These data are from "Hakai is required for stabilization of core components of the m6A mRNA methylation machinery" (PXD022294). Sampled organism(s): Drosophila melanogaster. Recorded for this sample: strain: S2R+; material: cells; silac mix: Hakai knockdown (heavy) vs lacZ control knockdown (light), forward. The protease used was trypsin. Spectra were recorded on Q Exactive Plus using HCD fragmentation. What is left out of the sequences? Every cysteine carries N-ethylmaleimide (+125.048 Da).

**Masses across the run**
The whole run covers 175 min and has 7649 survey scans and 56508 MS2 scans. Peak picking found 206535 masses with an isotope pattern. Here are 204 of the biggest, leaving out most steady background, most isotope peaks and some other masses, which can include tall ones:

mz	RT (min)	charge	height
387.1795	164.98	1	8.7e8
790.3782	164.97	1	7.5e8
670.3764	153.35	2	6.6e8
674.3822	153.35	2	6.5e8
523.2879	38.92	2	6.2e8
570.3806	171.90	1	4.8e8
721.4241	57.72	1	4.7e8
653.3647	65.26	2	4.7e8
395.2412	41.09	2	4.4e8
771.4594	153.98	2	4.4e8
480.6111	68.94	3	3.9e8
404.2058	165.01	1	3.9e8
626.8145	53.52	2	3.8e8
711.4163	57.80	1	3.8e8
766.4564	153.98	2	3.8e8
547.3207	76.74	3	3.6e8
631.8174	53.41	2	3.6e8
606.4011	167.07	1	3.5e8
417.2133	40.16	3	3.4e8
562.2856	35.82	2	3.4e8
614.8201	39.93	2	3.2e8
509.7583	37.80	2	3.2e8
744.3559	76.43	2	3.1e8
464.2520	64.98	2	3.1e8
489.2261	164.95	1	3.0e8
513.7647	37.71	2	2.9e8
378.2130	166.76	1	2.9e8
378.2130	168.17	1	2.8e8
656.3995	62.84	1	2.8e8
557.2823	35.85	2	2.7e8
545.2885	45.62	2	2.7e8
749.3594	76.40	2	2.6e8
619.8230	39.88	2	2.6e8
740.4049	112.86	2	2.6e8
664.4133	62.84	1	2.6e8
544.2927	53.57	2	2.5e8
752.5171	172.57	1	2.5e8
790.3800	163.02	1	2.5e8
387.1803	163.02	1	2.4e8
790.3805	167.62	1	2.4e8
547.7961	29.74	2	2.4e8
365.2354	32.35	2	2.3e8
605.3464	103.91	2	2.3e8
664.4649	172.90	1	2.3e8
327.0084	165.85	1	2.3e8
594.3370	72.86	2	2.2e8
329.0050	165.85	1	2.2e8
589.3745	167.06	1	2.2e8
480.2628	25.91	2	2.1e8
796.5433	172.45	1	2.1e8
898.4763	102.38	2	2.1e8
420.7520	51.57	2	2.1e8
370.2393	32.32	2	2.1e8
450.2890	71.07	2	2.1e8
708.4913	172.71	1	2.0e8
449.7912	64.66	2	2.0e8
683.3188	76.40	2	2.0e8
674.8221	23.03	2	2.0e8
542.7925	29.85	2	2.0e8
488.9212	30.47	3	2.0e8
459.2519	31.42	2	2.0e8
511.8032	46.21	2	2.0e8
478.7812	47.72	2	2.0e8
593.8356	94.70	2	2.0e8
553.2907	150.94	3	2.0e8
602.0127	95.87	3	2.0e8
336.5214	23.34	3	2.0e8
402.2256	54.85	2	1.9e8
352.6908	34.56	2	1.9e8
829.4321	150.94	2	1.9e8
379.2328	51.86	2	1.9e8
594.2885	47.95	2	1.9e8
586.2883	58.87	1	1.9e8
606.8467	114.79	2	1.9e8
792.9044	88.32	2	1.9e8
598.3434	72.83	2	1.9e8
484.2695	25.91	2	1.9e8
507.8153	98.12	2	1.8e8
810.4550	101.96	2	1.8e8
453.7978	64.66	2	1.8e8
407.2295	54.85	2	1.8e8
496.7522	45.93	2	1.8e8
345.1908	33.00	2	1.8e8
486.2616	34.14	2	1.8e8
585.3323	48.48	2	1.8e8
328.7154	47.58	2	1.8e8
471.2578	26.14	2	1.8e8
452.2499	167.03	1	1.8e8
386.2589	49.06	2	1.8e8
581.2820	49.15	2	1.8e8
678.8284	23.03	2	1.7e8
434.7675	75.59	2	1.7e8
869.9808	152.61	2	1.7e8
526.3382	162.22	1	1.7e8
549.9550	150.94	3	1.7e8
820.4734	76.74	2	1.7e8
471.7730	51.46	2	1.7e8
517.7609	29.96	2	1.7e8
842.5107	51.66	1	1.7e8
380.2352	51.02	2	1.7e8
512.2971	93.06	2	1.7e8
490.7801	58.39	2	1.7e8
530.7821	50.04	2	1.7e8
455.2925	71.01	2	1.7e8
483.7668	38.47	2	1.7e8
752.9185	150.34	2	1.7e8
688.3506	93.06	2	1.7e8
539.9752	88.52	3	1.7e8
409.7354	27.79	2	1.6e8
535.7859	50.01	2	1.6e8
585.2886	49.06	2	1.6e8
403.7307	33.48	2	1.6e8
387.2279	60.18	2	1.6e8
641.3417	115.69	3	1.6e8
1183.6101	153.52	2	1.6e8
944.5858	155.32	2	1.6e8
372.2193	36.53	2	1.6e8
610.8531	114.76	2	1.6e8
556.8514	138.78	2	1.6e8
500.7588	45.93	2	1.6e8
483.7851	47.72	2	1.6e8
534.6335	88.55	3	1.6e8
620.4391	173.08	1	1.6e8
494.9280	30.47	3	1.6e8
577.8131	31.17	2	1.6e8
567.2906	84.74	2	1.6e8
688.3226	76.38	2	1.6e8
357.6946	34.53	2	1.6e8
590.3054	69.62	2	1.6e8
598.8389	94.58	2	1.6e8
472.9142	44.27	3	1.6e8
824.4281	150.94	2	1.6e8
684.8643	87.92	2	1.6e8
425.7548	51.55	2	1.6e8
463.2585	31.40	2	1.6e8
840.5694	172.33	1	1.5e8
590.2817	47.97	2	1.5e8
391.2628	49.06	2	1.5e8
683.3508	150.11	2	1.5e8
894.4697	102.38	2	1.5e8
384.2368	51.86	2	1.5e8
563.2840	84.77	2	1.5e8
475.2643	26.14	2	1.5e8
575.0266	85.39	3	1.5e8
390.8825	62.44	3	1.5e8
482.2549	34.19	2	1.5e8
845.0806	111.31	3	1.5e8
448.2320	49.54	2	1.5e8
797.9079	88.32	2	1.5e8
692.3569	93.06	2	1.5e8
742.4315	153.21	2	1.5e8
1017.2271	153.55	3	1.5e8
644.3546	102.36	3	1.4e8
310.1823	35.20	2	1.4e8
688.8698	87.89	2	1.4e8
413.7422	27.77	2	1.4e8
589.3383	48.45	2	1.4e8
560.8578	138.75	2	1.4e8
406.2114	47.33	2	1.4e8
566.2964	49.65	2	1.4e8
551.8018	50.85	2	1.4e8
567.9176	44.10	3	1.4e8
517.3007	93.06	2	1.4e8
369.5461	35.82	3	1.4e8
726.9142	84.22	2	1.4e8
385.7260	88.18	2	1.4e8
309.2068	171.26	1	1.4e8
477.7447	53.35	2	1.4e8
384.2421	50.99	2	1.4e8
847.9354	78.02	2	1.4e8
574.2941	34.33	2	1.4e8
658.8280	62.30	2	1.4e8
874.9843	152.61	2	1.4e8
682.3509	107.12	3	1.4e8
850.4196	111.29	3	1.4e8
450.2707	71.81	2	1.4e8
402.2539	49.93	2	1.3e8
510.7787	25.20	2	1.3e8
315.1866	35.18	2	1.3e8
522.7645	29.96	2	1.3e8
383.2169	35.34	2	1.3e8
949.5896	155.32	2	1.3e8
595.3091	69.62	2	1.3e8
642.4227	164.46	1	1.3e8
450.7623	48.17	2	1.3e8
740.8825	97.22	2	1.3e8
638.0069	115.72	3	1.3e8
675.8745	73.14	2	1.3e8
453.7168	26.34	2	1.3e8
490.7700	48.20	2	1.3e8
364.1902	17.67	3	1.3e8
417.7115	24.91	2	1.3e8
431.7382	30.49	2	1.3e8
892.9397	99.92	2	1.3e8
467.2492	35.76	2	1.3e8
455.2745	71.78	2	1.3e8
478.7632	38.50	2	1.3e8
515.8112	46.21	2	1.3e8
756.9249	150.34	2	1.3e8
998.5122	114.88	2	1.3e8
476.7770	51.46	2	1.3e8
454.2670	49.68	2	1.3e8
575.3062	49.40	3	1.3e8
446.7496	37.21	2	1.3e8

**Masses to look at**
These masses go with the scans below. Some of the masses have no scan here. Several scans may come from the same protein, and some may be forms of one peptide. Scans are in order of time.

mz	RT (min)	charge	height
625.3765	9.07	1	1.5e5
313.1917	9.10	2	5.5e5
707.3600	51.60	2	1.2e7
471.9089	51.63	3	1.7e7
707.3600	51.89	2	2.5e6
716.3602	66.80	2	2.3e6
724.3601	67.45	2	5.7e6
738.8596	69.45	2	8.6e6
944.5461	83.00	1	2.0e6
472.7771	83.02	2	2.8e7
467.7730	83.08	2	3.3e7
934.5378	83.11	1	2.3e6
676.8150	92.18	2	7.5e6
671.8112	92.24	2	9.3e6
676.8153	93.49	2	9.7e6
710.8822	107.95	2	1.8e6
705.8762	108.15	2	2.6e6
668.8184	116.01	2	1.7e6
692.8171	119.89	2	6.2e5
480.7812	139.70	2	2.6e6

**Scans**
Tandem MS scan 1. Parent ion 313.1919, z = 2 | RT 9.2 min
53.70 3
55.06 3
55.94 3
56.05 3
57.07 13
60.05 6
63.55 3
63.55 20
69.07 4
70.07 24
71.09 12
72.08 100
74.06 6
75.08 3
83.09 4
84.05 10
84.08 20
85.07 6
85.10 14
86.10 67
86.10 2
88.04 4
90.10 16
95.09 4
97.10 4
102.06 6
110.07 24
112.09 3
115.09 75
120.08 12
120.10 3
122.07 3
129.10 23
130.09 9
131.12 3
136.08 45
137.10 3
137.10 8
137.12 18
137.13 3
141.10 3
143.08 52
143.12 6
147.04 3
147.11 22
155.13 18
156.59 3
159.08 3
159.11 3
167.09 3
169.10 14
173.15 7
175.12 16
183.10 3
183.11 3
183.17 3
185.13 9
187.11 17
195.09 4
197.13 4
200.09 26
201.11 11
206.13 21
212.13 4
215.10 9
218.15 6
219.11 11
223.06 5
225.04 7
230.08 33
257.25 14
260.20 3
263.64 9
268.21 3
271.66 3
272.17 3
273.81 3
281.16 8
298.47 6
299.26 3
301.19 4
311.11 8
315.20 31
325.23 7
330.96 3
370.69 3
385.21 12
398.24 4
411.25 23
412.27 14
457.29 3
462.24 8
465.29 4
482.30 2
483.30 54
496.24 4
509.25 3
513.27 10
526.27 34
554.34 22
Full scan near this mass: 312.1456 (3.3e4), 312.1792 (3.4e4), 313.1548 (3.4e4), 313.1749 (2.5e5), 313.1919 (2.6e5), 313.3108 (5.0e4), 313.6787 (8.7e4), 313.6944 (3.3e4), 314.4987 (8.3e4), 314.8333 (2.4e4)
Possible identities:
1) AAASGLK[Label:13C(6)15N(2)] - secure
What each peak is: immonium S at 60.05, immonium L/I at 86.10, a2 at 115.09, y1-H2O at 137.12, b2 at 143.08, y1 at 155.13, y2 at 268.21, y3 at 325.23, y4 at 412.27, y5-H2O at 465.29, y5 at 483.30, y6 at 554.34

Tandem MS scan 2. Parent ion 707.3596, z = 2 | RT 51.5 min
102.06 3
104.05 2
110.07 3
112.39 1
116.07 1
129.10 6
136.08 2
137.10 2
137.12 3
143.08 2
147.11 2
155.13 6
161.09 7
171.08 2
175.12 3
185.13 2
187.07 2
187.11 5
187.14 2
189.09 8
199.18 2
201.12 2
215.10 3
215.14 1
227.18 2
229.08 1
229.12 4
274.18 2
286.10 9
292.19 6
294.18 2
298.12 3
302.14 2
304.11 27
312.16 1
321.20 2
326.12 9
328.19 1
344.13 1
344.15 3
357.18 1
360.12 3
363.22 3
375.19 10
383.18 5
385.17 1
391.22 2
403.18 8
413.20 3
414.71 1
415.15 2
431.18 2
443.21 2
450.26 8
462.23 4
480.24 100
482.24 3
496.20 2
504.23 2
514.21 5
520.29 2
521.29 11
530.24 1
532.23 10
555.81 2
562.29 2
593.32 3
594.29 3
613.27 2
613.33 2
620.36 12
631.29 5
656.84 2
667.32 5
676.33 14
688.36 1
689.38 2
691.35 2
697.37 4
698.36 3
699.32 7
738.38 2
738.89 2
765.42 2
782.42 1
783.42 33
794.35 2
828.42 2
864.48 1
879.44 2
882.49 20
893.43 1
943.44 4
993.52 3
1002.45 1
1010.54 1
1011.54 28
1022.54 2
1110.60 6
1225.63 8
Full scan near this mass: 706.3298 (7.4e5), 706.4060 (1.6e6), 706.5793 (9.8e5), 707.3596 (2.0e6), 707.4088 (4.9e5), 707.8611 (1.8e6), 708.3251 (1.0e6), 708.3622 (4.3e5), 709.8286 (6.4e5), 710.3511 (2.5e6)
Possible identities:
1) TSDVEVYVASAHK[Label:13C(6)15N(2)] - secure
What each peak is: immonium E at 102.06, immonium H at 110.07, immonium Y at 136.08, y1-H2O at 137.12, y1 at 155.13, a2 at 161.09, b2-H2O at 171.08, internal DV-CO at 187.11, b2 at 189.09, internal VE-CO at 201.12, internal DV at 215.10, internal VE at 229.12, y2-H2O at 274.18, b3-H2O at 286.10, y2 at 292.19, internal SDV at 302.14, b3 at 304.11, internal VEV at 328.19, internal DVE at 344.15, y3 at 363.22, a4 at 375.19, b4-H2O at 385.17, b4 at 403.18, internal SDVE at 431.18, internal DVEV at 443.21, y4 at 450.26, a5 at 504.23, b5-H2O at 514.21, y5 at 521.29, b5 at 532.23, y10++ at 555.81, y11++ at 613.33, y6 at 620.36, b6 at 631.29, y12++ at 656.84, precursor-H2O++ at 698.36, y7-H2O at 765.42, y7 at 783.42, y8-H2O at 864.48, y8 at 882.49, b8 at 893.43, y9-H2O at 993.52, y9 at 1011.54, y10 at 1110.60, y11 at 1225.63

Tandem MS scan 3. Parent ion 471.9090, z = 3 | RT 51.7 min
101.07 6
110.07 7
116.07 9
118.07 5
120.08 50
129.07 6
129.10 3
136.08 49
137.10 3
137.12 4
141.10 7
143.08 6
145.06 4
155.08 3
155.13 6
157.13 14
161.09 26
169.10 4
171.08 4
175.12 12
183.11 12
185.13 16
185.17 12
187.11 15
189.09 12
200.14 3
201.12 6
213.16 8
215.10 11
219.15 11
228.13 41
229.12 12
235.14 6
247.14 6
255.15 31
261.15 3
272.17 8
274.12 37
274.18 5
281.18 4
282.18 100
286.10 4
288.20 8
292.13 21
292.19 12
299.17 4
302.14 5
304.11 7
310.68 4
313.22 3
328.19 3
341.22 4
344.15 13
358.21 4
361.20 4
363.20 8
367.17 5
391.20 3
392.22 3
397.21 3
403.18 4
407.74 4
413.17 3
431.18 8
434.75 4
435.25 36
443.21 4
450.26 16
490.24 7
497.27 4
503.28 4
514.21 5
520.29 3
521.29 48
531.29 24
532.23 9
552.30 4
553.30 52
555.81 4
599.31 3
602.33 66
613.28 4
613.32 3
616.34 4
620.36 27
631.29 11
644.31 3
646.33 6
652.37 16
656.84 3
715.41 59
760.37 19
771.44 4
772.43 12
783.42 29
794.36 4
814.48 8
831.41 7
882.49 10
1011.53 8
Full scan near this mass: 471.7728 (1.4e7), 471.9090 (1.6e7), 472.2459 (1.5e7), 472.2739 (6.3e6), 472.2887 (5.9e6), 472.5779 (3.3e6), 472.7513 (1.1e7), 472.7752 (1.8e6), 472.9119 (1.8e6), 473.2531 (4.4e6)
Same neutral mass as scan 2, at another charge and at about the same time. Shared peaks include scan 2's y5, y6, y7, y8, y9, y10++, y11++ and y12++.
Possible identities:
1) TSDVEVYVASAHK[Label:13C(6)15N(2)] - secure
What each peak is: immonium H at 110.07, immonium Y at 136.08, y1-H2O at 137.12, y1 at 155.13, a2 at 161.09, b2-H2O at 171.08, b2 at 189.09, y5++ at 261.15, y2-H2O at 274.18, b3-H2O at 286.10, y2 at 292.19, internal SDV at 302.14, b3 at 304.11, y6++ at 310.68, internal VEV at 328.19, internal DVE at 344.15, internal ASAH at 367.17, y7++ at 392.22, b4 at 403.18, internal SDVE at 431.18, internal DVEV at 443.21, y4 at 450.26, y9-H2O++ at 497.27, y5-H2O at 503.28, b5-H2O at 514.21, y5 at 521.29, b5 at 532.23, y10++ at 555.81, y11++ at 613.32, y6 at 620.36, b6 at 631.29, y12++ at 656.84, y7 at 783.42, b7 at 794.36, y8 at 882.49, y9 at 1011.53

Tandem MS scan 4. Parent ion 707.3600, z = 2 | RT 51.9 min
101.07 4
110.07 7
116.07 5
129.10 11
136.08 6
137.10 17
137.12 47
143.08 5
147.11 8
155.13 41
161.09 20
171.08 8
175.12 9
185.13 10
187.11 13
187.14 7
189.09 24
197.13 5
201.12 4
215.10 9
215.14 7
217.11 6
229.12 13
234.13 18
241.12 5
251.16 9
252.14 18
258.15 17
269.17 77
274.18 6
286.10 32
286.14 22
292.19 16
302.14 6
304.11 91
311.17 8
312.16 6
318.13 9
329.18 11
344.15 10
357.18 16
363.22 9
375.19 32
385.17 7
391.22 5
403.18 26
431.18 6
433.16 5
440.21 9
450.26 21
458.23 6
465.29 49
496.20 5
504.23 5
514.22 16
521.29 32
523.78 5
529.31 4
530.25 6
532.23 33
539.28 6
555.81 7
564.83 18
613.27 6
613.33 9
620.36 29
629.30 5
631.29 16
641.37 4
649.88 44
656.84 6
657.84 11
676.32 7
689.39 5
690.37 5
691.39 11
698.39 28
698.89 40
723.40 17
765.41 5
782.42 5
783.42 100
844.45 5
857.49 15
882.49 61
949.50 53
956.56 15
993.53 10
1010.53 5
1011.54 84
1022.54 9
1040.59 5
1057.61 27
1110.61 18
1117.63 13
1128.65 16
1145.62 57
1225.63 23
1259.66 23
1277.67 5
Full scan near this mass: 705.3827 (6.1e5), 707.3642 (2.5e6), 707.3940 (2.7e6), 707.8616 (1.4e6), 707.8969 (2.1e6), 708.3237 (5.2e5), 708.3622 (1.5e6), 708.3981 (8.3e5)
Same neutral mass as scan 3, in a different charge state and at about the same time. The peaks in common include scan 3's y4, y5, y6, y7, y8, y9, y10++ and y12++.
Possible identities:
1) TSDVEVYVASAHK[Label:13C(6)15N(2)] - secure
What each peak is: immonium H at 110.07, immonium Y at 136.08, y1-H2O at 137.12, y1 at 155.13, a2 at 161.09, b2-H2O at 171.08, internal DV-CO at 187.11, b2 at 189.09, internal VE-CO at 201.12, internal DV at 215.10, internal VE at 229.12, internal VAS at 258.15, y2-H2O at 274.18, b3-H2O at 286.10, y2 at 292.19, internal SDV at 302.14, b3 at 304.11, internal VASA at 329.18, internal DVE at 344.15, y3 at 363.22, a4 at 375.19, b4-H2O at 385.17, b4 at 403.18, internal SDVE at 431.18, y4 at 450.26, a5 at 504.23, b5-H2O at 514.22, y5 at 521.29, b5 at 532.23, y10++ at 555.81, y6 at 620.36, b6 at 631.29, y12++ at 656.84, y7-H2O at 765.41, y7 at 783.42, y8 at 882.49, y9-H2O at 993.53, y9 at 1011.54, y10 at 1110.61, y11 at 1225.63

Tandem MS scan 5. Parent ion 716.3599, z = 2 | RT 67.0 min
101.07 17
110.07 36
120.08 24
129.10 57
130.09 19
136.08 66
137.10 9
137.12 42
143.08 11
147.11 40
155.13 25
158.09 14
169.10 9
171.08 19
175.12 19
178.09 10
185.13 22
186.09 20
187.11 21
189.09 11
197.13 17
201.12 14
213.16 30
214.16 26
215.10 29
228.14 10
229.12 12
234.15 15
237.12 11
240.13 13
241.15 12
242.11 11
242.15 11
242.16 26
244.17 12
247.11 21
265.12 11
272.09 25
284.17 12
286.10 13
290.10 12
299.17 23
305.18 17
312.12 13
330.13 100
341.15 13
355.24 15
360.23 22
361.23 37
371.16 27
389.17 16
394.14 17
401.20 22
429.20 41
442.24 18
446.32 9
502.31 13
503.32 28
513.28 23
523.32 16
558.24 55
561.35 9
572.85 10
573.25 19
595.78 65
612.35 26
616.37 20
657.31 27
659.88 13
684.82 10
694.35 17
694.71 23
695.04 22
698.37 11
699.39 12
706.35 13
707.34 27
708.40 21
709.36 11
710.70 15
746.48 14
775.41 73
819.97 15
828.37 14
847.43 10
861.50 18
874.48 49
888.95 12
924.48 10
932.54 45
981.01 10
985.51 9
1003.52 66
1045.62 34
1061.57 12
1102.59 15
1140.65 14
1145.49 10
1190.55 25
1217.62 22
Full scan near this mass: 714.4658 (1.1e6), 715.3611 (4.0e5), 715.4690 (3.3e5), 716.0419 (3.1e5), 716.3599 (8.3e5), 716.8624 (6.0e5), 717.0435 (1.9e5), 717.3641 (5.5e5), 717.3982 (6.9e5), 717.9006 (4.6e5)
Possible identities:
1) [Delta:H(2)C(2)]-TSDVEVYVASAHK - probable
What each peak is: immonium H at 110.07, y1-H2O at 129.10, y1-NH3 at 130.09, immonium Y at 136.08, y1 at 147.11, a2 at 187.11, b2 at 215.10, y2 at 284.17, b3-H2O at 312.12, b3 at 330.13, a4 at 401.20, b4 at 429.20, y4 at 442.24, y5 at 513.28, b5 at 558.24, y6 at 612.35, b6 at 657.31, y7 at 775.41, y8 at 874.48, y9-H2O at 985.51, y9 at 1003.52, y10 at 1102.59, y11 at 1217.62

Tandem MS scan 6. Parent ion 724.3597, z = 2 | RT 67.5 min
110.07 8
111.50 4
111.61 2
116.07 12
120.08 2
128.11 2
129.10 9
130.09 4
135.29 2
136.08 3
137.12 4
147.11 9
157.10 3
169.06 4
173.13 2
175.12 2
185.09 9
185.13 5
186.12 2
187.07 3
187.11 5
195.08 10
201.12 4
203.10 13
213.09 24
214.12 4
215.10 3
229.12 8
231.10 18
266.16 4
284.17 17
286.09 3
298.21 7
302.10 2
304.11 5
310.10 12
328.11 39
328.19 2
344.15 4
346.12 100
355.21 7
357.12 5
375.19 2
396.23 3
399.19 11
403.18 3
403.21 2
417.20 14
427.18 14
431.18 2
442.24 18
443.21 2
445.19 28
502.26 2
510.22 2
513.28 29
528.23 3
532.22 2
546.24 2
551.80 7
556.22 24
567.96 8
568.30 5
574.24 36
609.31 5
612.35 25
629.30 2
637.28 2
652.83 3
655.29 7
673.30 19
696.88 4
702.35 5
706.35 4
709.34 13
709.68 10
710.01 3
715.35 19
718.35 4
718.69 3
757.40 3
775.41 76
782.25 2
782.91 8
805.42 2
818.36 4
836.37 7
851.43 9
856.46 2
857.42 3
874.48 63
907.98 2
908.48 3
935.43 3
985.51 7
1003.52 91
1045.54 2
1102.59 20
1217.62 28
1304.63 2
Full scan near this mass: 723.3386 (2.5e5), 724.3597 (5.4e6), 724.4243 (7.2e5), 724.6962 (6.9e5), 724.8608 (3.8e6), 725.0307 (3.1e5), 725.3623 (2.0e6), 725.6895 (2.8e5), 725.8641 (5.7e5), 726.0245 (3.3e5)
Against scan 5, the neutral mass is about 16.00 Da heavier. Shared peaks include that scan's y4, y5, y6, y7, y8, y9, y10 and y11. Moved by the same mass: scan 5's b2 to 231.10, b3 to 346.12, b4 to 445.19, b5 to 574.24, b6 to 673.30.
Possible identities:
1) [Acetyl]-TSDVEVYVASAHK - probable
What each peak is: immonium H at 110.07, a1 at 116.07, y1-H2O at 129.10, y1-NH3 at 130.09, immonium Y at 136.08, y1 at 147.11, internal DV-CO at 187.11, internal VE-CO at 201.12, a2 at 203.10, b2-H2O at 213.09, internal DV at 215.10, internal VE at 229.12, b2 at 231.10, y2-H2O at 266.16, y2 at 284.17, b3-H2O at 328.11, internal VEV at 328.19, internal DVE at 344.15, b3 at 346.12, y3 at 355.21, a4 at 417.20, b4-H2O at 427.18, internal SDVE at 431.18, y4 at 442.24, internal DVEV at 443.21, b4 at 445.19, y9++ at 502.26, y5 at 513.28, a5 at 546.24, y10++ at 551.80, b5-H2O at 556.22, b5 at 574.24, y11++ at 609.31, y6 at 612.35, y12++ at 652.83, b6-H2O at 655.29, b6 at 673.30, precursor-H2O++ at 715.35, y7-H2O at 757.40, y7 at 775.41, b7-H2O at 818.36, b7 at 836.37, y8-H2O at 856.46, y8 at 874.48, b8 at 935.43, y9-H2O at 985.51, y9 at 1003.52, y10 at 1102.59, y11 at 1217.62

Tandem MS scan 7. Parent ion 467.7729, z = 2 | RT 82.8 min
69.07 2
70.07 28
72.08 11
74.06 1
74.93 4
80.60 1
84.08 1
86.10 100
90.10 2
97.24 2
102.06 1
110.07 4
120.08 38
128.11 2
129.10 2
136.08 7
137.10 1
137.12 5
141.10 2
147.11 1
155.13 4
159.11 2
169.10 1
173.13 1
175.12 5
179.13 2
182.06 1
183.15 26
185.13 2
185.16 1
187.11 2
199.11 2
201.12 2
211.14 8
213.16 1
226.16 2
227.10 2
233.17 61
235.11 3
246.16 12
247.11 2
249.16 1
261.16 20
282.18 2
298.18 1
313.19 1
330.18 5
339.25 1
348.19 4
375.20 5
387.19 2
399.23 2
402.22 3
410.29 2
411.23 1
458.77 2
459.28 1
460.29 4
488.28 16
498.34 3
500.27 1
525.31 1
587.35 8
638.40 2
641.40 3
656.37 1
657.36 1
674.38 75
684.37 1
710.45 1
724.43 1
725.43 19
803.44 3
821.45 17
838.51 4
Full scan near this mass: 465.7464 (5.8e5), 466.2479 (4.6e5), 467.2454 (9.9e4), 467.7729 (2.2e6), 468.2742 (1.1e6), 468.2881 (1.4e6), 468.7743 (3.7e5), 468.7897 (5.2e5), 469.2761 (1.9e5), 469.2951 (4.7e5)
Possible identities:
1) IFSVLEAR - secure
What each peak is: immonium V at 72.08, immonium L/I at 86.10, immonium E at 102.06, immonium F at 120.08, internal SV-CO at 159.11, internal SV-H2O at 169.10, y1 at 175.12, internal VL-CO at 185.16, internal SV at 187.11, internal VL at 213.16, a2 at 233.17, internal FS at 235.11, y2 at 246.16, b2 at 261.16, b3-H2O at 330.18, b3 at 348.19, y3 at 375.20, y7-H2O++ at 402.22, y7++ at 411.23, precursor-H2O++ at 458.77, y4 at 488.28, y5 at 587.35, y6-H2O at 656.37, y6-NH3 at 657.36, y6 at 674.38, y7-H2O at 803.44, y7 at 821.45

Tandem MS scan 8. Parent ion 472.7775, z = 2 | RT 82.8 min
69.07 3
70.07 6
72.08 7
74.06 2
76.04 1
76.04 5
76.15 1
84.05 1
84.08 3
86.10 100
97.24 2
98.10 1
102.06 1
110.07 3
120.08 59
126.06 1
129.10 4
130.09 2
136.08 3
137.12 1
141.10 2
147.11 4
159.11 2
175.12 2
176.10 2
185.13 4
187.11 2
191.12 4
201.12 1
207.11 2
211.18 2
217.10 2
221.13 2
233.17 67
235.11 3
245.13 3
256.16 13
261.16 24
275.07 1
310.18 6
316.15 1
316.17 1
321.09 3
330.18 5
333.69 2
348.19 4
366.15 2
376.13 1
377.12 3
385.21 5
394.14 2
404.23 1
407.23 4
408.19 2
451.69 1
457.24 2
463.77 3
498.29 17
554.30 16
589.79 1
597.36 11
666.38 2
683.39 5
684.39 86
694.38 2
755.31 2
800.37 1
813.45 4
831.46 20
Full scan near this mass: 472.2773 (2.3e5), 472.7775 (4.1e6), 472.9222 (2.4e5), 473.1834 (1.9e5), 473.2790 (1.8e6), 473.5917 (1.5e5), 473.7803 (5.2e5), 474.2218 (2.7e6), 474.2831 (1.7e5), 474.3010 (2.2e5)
Against scan 7, this peptide measures about 10.01 Da heavier. Shared peaks include that scan's b2 and b3. Shifted by that mass: scan 7's y1 to 185.13, y2 to 256.16, y3 to 385.21, y4 to 498.29, y5 to 597.36.
Possible identities:
1) IFSVLEAR[Label:13C(6)15N(4)] - secure
What each peak is: immonium V at 72.08, immonium E-H2O at 84.05, immonium L/I at 86.10, immonium E at 102.06, immonium F at 120.08, internal SV-CO at 159.11, y1 at 185.13, internal SV at 187.11, internal FS-CO at 207.11, internal FS-H2O at 217.10, a2 at 233.17, internal FS at 235.11, y2 at 256.16, b2 at 261.16, b3-H2O at 330.18, y6-H2O++ at 333.69, b3 at 348.19, y3 at 385.21, y7-H2O++ at 407.23, precursor-H2O++ at 463.77, y4 at 498.29, y5 at 597.36, y6-H2O at 666.38, y6 at 684.39, y7-H2O at 813.45, y7 at 831.46

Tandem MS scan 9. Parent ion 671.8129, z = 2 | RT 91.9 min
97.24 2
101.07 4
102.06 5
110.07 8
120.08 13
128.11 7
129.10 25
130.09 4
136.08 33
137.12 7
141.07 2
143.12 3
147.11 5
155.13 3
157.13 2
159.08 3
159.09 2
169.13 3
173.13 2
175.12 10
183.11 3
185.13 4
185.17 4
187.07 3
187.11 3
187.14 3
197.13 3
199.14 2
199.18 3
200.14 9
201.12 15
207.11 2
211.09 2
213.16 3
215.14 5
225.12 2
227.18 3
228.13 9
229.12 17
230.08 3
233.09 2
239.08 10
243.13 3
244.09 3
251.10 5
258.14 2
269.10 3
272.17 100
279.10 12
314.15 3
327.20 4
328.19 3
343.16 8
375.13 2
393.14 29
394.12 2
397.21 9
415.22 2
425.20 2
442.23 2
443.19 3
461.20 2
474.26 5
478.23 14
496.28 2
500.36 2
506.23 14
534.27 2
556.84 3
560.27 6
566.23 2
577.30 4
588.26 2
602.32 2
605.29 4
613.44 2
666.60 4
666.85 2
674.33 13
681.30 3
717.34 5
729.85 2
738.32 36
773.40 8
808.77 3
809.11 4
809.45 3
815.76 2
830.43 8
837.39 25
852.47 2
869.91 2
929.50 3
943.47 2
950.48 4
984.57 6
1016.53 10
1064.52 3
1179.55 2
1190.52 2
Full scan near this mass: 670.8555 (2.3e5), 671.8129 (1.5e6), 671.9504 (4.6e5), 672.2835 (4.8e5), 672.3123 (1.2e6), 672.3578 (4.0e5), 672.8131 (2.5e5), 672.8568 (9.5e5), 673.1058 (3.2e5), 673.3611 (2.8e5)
Possible identities:
1) YDNLVGM[Oxidation]FDPR - secure
What each peak is: immonium F at 120.08, immonium Y at 136.08, y1 at 175.12, internal LV-CO at 185.17, internal NL-CO at 200.14, internal LV at 213.16, internal NL at 228.13, internal DN at 230.08, a2 at 251.10, y2 at 272.17, b2 at 279.10, internal NLV at 327.20, internal DNL at 343.16, b3-H2O at 375.13, b3 at 393.14, internal DNLV at 442.23, a4 at 478.23, b4 at 506.23, y4 at 534.27, a5 at 577.30, b5-NH3 at 588.26, b5 at 605.29, y6-CH4SO at 674.33, y5 at 681.30, y6 at 738.32, y7-CH4SO at 773.40, y7 at 837.39, y8 at 950.48, y9 at 1064.52, y10 at 1179.55

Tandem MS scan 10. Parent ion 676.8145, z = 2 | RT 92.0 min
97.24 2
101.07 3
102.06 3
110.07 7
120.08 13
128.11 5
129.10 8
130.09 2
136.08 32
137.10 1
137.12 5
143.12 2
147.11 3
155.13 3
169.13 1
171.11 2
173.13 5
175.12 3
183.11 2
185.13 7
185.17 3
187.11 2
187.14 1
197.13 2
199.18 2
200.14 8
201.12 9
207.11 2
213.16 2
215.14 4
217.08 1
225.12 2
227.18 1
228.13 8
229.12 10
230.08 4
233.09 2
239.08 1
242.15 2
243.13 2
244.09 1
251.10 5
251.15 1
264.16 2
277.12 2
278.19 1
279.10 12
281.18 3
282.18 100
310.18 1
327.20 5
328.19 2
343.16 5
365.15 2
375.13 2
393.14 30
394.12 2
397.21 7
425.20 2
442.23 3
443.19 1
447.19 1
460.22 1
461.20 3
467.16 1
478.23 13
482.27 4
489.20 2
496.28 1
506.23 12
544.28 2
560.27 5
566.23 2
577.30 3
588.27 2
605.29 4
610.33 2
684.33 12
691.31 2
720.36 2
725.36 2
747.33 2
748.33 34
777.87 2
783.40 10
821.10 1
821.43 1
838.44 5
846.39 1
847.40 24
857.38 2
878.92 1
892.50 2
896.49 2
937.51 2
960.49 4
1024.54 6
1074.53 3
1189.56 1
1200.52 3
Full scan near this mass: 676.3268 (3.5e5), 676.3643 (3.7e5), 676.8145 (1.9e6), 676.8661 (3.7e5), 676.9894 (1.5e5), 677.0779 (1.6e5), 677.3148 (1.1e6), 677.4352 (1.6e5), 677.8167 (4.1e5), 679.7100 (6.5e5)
Against scan 9, this peptide measures about 10.00 Da heavier. The peaks in common include scan 9's b2, b3, b4 and b5. Moved by the same mass: scan 9's y1 to 185.13, y2 to 282.18, y4 to 544.28, y5 to 691.31, y6 to 748.33.
Possible identities:
1) YDNLVGM[Oxidation]FDPR[Label:13C(6)15N(4)] - secure
What each peak is: immonium F at 120.08, immonium Y at 136.08, y1 at 185.13, internal LV-CO at 185.17, internal NL-CO at 200.14, internal LV at 213.16, internal NL at 228.13, internal DN at 230.08, a2 at 251.10, b2 at 279.10, y2 at 282.18, internal NLV at 327.20, internal DNL at 343.16, a3 at 365.15, b3-H2O at 375.13, b3 at 393.14, y3 at 397.21, internal DNLV at 442.23, internal GM[Oxidation]FD at 467.16, a4 at 478.23, b4-NH3 at 489.20, b4 at 506.23, y4 at 544.28, a5 at 577.30, b5-NH3 at 588.27, b5 at 605.29, y6-CH4SO at 684.33, y5 at 691.31, y6 at 748.33, y7-CH4SO at 783.40, y7 at 847.40, y8-CH4SO at 896.49, y8 at 960.49, y9 at 1074.53, y10 at 1189.56

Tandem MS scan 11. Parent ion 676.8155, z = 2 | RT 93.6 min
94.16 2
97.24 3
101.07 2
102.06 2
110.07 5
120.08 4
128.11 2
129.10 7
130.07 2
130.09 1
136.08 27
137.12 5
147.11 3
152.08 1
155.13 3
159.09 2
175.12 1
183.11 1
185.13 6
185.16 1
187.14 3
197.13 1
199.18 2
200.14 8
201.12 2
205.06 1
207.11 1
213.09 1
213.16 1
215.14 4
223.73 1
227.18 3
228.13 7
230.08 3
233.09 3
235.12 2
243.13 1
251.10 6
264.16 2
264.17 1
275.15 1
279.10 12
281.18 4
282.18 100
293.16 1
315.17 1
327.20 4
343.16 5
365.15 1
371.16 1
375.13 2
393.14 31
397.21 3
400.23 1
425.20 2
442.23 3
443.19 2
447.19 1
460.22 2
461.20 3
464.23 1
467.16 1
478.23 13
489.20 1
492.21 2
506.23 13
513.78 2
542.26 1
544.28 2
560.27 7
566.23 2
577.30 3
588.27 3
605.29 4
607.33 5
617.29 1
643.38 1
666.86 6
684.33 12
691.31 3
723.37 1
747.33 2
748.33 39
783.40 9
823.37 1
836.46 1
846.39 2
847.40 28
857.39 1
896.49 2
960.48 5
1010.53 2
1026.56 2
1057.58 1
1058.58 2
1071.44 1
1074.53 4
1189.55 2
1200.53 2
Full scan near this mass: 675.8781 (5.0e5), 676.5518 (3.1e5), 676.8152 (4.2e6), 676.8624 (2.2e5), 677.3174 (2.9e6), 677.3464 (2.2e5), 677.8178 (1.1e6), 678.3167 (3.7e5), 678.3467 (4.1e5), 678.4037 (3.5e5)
Same precursor as scan 10, but 2 min later. The peaks in common include scan 10's y3, y4, y5, y6, y7, y8, y9 and y10.
Possible identities:
1) YDNLVGM[Oxidation]FDPR[Label:13C(6)15N(4)] - secure
What each peak is: immonium F at 120.08, immonium Y at 136.08, y1 at 185.13, internal LV-CO at 185.16, internal NL-CO at 200.14, internal GM[Oxidation] at 205.06, internal DP at 213.09, internal LV at 213.16, internal NL at 228.13, internal DN at 230.08, a2 at 251.10, y2-H2O at 264.17, b2 at 279.10, y2 at 282.18, internal NLV at 327.20, internal DNL at 343.16, a3 at 365.15, b3-H2O at 375.13, b3 at 393.14, y3 at 397.21, internal DNLV at 442.23, internal GM[Oxidation]FD at 467.16, a4 at 478.23, b4-NH3 at 489.20, b4 at 506.23, y4 at 544.28, a5 at 577.30, b5-NH3 at 588.27, b5 at 605.29, y6-CH4SO at 684.33, y5 at 691.31, y6 at 748.33, y7-CH4SO at 783.40, y7 at 847.40, y8-CH4SO at 896.49, y8 at 960.48, y9-CH4SO at 1010.53, b9 at 1071.44, y9 at 1074.53, y10 at 1189.55

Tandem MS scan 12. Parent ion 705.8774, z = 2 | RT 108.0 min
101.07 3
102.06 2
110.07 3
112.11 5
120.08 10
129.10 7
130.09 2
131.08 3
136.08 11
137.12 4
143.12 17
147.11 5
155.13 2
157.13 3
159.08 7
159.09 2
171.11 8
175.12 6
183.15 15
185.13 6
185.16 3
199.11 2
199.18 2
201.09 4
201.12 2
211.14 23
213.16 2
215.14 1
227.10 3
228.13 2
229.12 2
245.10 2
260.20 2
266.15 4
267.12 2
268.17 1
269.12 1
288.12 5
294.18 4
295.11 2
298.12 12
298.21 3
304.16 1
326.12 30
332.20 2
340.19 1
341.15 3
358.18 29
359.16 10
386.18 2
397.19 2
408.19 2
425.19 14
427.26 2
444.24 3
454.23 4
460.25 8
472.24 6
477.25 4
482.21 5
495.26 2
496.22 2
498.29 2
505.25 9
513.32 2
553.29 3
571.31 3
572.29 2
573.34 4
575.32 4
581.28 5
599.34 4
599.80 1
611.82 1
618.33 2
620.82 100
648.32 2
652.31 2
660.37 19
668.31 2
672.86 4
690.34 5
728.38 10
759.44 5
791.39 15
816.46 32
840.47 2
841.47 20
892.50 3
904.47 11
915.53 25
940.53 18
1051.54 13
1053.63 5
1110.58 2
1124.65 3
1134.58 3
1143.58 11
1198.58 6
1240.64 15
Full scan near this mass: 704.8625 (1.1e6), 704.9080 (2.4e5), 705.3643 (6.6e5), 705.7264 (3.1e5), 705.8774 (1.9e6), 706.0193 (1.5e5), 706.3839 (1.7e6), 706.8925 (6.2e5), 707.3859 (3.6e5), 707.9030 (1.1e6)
Possible identities:
1) AVPCVGVSIGVER - secure
What each peak is: immonium E at 102.06, a2 at 143.12, b2 at 171.11, y1 at 175.12, b3 at 268.17, y2 at 304.16, internal VPC at 425.19, y4 at 460.25, internal PCVG at 482.21, b4 at 496.22, y10++ at 572.29, y5 at 573.34, internal PCVGV at 581.28, y11-H2O++ at 611.82, y11++ at 620.82, b6 at 652.31, y6 at 660.37, internal PCVGVS at 668.31, y7 at 759.44, y8 at 816.46, y9 at 915.53, y10 at 1143.58, y11 at 1240.64

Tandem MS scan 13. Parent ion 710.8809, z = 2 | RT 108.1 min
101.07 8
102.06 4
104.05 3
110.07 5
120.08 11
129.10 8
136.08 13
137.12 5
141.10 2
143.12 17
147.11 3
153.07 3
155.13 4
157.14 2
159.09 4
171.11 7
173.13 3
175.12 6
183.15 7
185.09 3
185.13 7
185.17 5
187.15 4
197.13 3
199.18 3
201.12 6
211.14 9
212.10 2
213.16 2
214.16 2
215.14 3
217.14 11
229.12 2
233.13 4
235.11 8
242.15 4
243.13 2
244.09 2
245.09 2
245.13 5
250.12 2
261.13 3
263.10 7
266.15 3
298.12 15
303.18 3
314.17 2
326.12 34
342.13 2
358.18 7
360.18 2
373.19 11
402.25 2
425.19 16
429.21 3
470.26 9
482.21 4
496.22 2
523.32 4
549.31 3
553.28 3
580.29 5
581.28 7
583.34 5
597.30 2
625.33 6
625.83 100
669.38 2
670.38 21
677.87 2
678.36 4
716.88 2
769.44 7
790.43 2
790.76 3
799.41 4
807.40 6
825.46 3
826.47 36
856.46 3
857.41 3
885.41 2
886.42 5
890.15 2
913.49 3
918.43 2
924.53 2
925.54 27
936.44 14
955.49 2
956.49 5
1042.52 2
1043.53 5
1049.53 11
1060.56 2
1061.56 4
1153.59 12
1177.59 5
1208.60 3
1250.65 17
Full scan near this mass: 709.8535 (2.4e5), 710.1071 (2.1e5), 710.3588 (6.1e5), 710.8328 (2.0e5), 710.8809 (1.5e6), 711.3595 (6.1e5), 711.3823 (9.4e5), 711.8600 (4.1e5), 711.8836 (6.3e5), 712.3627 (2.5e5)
Against scan 12, the neutral mass is about 10.01 Da heavier. Shared peaks include scan 12's b2 and b4. Moved by the same mass: scan 12's y1 to 185.13, y2 to 314.17, y4 to 470.26, y5 to 583.34, y6 to 670.38.
Possible identities:
1) AVPCVGVSIGVER[Label:13C(6)15N(4)] - secure
What each peak is: immonium E at 102.06, a2 at 143.12, b2 at 171.11, y1 at 185.13, y2 at 314.17, internal VPC at 425.19, y4 at 470.26, internal PCVG at 482.21, b4 at 496.22, internal PCVGV at 581.28, y5 at 583.34, y11++ at 625.83, y6 at 670.38, y7 at 769.44, y8 at 826.47, y9 at 925.54, y10 at 1153.59, y11 at 1250.65

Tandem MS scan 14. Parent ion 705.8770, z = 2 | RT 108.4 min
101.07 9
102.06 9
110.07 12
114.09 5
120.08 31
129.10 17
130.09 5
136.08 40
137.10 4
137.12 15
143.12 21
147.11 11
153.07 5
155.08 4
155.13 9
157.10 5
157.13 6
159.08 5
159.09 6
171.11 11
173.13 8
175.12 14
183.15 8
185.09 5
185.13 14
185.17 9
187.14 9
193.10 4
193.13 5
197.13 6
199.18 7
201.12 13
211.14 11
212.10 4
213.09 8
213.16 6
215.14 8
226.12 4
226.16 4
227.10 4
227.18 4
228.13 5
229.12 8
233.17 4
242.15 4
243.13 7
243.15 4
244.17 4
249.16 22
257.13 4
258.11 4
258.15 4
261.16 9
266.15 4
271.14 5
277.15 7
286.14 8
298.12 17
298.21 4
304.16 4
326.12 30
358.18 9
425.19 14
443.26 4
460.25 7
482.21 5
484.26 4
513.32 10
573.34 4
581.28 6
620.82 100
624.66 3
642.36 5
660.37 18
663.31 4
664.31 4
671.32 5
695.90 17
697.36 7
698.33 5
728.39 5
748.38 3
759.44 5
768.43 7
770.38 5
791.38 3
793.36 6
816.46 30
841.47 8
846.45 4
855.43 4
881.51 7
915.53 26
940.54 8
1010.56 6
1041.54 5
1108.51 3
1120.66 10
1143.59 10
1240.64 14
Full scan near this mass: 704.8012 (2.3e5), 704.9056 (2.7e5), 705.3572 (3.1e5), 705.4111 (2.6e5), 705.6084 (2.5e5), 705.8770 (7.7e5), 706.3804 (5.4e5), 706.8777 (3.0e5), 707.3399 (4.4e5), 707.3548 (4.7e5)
Same precursor as scan 12 and at about the same time. Recurring here: that scan's y5, y6, y7, y8, y9, y10, y11 and y11++.
Possible identities:
1) AVPCVGVSIGVER - secure
What each peak is: immonium E at 102.06, a2 at 143.12, b2 at 171.11, y1 at 175.12, internal SIG at 258.15, internal GVE at 286.14, y2 at 304.16, internal VPC at 425.19, y4 at 460.25, internal PCVG at 482.21, y5 at 573.34, internal PCVGV at 581.28, y11++ at 620.82, y6-H2O at 642.36, y6 at 660.37, precursor-NH3++ at 697.36, y7 at 759.44, y8 at 816.46, y9 at 915.53, y10 at 1143.59, y11 at 1240.64

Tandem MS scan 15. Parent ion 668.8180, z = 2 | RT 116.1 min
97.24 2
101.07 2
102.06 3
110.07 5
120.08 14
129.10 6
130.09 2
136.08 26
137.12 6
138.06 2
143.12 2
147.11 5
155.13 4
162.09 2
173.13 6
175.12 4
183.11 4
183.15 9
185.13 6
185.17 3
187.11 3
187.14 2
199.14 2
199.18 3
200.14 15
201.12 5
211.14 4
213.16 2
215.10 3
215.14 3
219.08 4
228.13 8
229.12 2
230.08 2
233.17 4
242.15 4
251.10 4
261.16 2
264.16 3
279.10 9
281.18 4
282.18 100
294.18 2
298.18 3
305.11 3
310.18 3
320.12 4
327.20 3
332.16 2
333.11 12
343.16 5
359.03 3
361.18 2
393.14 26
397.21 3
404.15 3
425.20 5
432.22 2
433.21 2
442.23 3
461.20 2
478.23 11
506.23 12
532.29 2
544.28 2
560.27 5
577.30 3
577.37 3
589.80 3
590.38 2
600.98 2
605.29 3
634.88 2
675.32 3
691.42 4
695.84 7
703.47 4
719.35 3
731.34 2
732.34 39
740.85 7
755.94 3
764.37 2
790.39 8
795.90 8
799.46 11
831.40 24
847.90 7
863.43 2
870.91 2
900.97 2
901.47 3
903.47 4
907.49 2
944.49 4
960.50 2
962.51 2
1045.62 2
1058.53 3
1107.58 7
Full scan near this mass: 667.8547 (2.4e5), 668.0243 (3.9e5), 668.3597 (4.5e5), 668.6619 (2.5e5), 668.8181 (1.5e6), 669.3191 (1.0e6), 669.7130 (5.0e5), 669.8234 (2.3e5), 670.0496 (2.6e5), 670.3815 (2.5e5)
Compared with scan 10, the neutral mass is about 15.99 Da lighter. Recurring here: scan 10's b2, b3, b4, b5, y1, y2, y3 and y4. Shifted by that mass: scan 10's y5 to 675.32, y6 to 732.34, y7 to 831.40, y8 to 944.49, y9 to 1058.53.
Possible identities:
1) YDNLVGMFDPR[Label:13C(6)15N(4)] - secure
What each peak is: immonium F at 120.08, immonium Y at 136.08, y1 at 185.13, internal LV-CO at 185.17, internal NL-CO at 200.14, internal LV at 213.16, internal NL at 228.13, internal DN at 230.08, a2 at 251.10, b2 at 279.10, y2 at 282.18, internal NLV at 327.20, internal DNL at 343.16, b3 at 393.14, y3 at 397.21, internal DNLV at 442.23, a4 at 478.23, b4 at 506.23, y4 at 544.28, a5 at 577.30, b5 at 605.29, y5 at 675.32, y6 at 732.34, y7 at 831.40, y8 at 944.49, y9 at 1058.53

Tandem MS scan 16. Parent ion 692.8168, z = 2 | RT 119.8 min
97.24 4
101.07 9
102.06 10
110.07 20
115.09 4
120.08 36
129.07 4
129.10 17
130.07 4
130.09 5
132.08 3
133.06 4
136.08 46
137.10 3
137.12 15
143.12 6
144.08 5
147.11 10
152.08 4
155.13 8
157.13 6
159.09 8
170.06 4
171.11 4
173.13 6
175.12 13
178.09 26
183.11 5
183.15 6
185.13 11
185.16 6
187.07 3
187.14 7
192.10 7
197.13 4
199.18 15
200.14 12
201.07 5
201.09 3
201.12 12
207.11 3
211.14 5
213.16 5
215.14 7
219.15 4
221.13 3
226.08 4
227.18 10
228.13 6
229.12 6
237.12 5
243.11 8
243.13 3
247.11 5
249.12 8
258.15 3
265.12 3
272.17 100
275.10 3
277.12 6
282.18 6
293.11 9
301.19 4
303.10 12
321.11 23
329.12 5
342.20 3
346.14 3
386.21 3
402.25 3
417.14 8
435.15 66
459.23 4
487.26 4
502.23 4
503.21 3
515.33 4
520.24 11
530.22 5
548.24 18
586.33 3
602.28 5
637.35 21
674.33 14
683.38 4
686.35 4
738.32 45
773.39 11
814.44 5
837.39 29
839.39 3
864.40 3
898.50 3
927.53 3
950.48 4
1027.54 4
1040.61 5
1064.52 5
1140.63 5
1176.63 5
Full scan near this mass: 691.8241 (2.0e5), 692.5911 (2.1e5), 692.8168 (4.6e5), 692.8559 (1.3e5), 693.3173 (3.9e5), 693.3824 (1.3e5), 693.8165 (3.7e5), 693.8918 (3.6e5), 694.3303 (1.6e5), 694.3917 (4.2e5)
Compared with scan 9, this peptide measures about 42.01 Da heavier. The peaks in common include that scan's y1, y2, y6, y7, y8 and y9. Moved by the same mass: scan 9's b2 to 321.11, b3 to 435.15, b4 to 548.24.
Possible identities:
1) [Acetyl]-YDNLVGM[Oxidation]FDPR - probable
What each peak is: immonium F at 120.08, immonium Y at 136.08, y1 at 175.12, a1 at 178.09, internal LV-CO at 185.16, internal NL-CO at 200.14, internal LV at 213.16, internal NL at 228.13, y2 at 272.17, a2 at 293.11, b2-H2O at 303.10, b2 at 321.11, b3-H2O at 417.14, b3 at 435.15, a4 at 520.24, b4-H2O at 530.22, b4 at 548.24, y6-CH4SO at 674.33, y6 at 738.32, y7-CH4SO at 773.39, y7 at 837.39, y8 at 950.48, y9 at 1064.52

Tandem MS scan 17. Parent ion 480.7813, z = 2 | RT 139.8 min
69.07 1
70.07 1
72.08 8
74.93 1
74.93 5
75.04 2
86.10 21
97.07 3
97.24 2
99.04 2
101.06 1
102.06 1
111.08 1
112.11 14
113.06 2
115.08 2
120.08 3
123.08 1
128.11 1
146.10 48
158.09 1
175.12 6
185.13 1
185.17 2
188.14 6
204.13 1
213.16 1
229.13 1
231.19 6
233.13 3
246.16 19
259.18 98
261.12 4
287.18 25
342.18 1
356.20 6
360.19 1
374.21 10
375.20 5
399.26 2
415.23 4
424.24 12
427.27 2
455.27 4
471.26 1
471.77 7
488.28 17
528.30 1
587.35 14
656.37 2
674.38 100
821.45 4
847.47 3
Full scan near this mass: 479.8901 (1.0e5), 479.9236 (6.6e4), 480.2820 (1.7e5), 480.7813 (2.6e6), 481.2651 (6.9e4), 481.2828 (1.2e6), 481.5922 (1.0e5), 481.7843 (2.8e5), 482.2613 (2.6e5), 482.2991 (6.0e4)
Compared with scan 7, the neutral mass is about 26.02 Da heavier. Recurring here: scan 7's y1, y2, y3, y4, y5, y6 and y7. Shifted by that mass: scan 7's b2 to 287.18, b3 to 374.21.
Possible identities:
1) [Delta:H(2)C(2)]-IFSVLEAR - favoured
What each peak is: immonium V at 72.08, immonium L/I at 86.10, immonium E at 102.06, a1 at 112.11, immonium F at 120.08, y1-NH3 at 158.09, y1 at 175.12, internal VL-CO at 185.17, internal VL at 213.16, y2-NH3 at 229.13, y2 at 246.16, a2 at 259.18, b2 at 287.18, b3-H2O at 356.20, b3 at 374.21, y3 at 375.20, b4-H2O at 455.27, y4-NH3 at 471.26, precursor-H2O++ at 471.77, y4 at 488.28, y5 at 587.35, y6-H2O at 656.37, y6 at 674.38, y7 at 821.45

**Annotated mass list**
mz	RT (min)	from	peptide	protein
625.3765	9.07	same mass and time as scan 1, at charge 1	AAASGLK[Label:13C(6)15N(2)]	HisRS
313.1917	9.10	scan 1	AAASGLK[Label:13C(6)15N(2)]	HisRS
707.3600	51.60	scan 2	TSDVEVYVASAHK[Label:13C(6)15N(2)]	HisRS
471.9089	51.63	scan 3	TSDVEVYVASAHK[Label:13C(6)15N(2)]	HisRS
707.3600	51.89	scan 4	TSDVEVYVASAHK[Label:13C(6)15N(2)]	HisRS
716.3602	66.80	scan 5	[Delta:H(2)C(2)]-TSDVEVYVASAHK	HisRS
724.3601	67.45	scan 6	[Acetyl]-TSDVEVYVASAHK	HisRS
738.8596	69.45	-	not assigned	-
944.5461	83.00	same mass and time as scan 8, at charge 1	IFSVLEAR[Label:13C(6)15N(4)]	HisRS
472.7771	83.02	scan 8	IFSVLEAR[Label:13C(6)15N(4)]	HisRS
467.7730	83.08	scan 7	IFSVLEAR	HisRS
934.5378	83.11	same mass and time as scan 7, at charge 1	IFSVLEAR	HisRS
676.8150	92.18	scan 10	YDNLVGM[Oxidation]FDPR[Label:13C(6)15N(4)]	HisRS
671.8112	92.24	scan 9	YDNLVGM[Oxidation]FDPR	HisRS
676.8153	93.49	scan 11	YDNLVGM[Oxidation]FDPR[Label:13C(6)15N(4)]	HisRS
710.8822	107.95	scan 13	AVPCVGVSIGVER[Label:13C(6)15N(4)]	HisRS
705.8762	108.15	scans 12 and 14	AVPCVGVSIGVER	HisRS
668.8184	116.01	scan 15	YDNLVGMFDPR[Label:13C(6)15N(4)]	HisRS
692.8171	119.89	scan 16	[Acetyl]-YDNLVGM[Oxidation]FDPR	HisRS
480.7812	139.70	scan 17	[Delta:H(2)C(2)]-IFSVLEAR (uncertain)	HisRS, if the peptide is right

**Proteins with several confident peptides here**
- Scans 1, 2, 3, 4, 5, 6, 7, 8, 9, 10, 11, 12, 13, 14, 15 and 16: 5 peptides of histidine--tRNA ligase (HisRS, Q8IQX8). These scans cover residues 421-431, 434-461 and 464-476 of its 564 residues. Scan 17 may belong here too.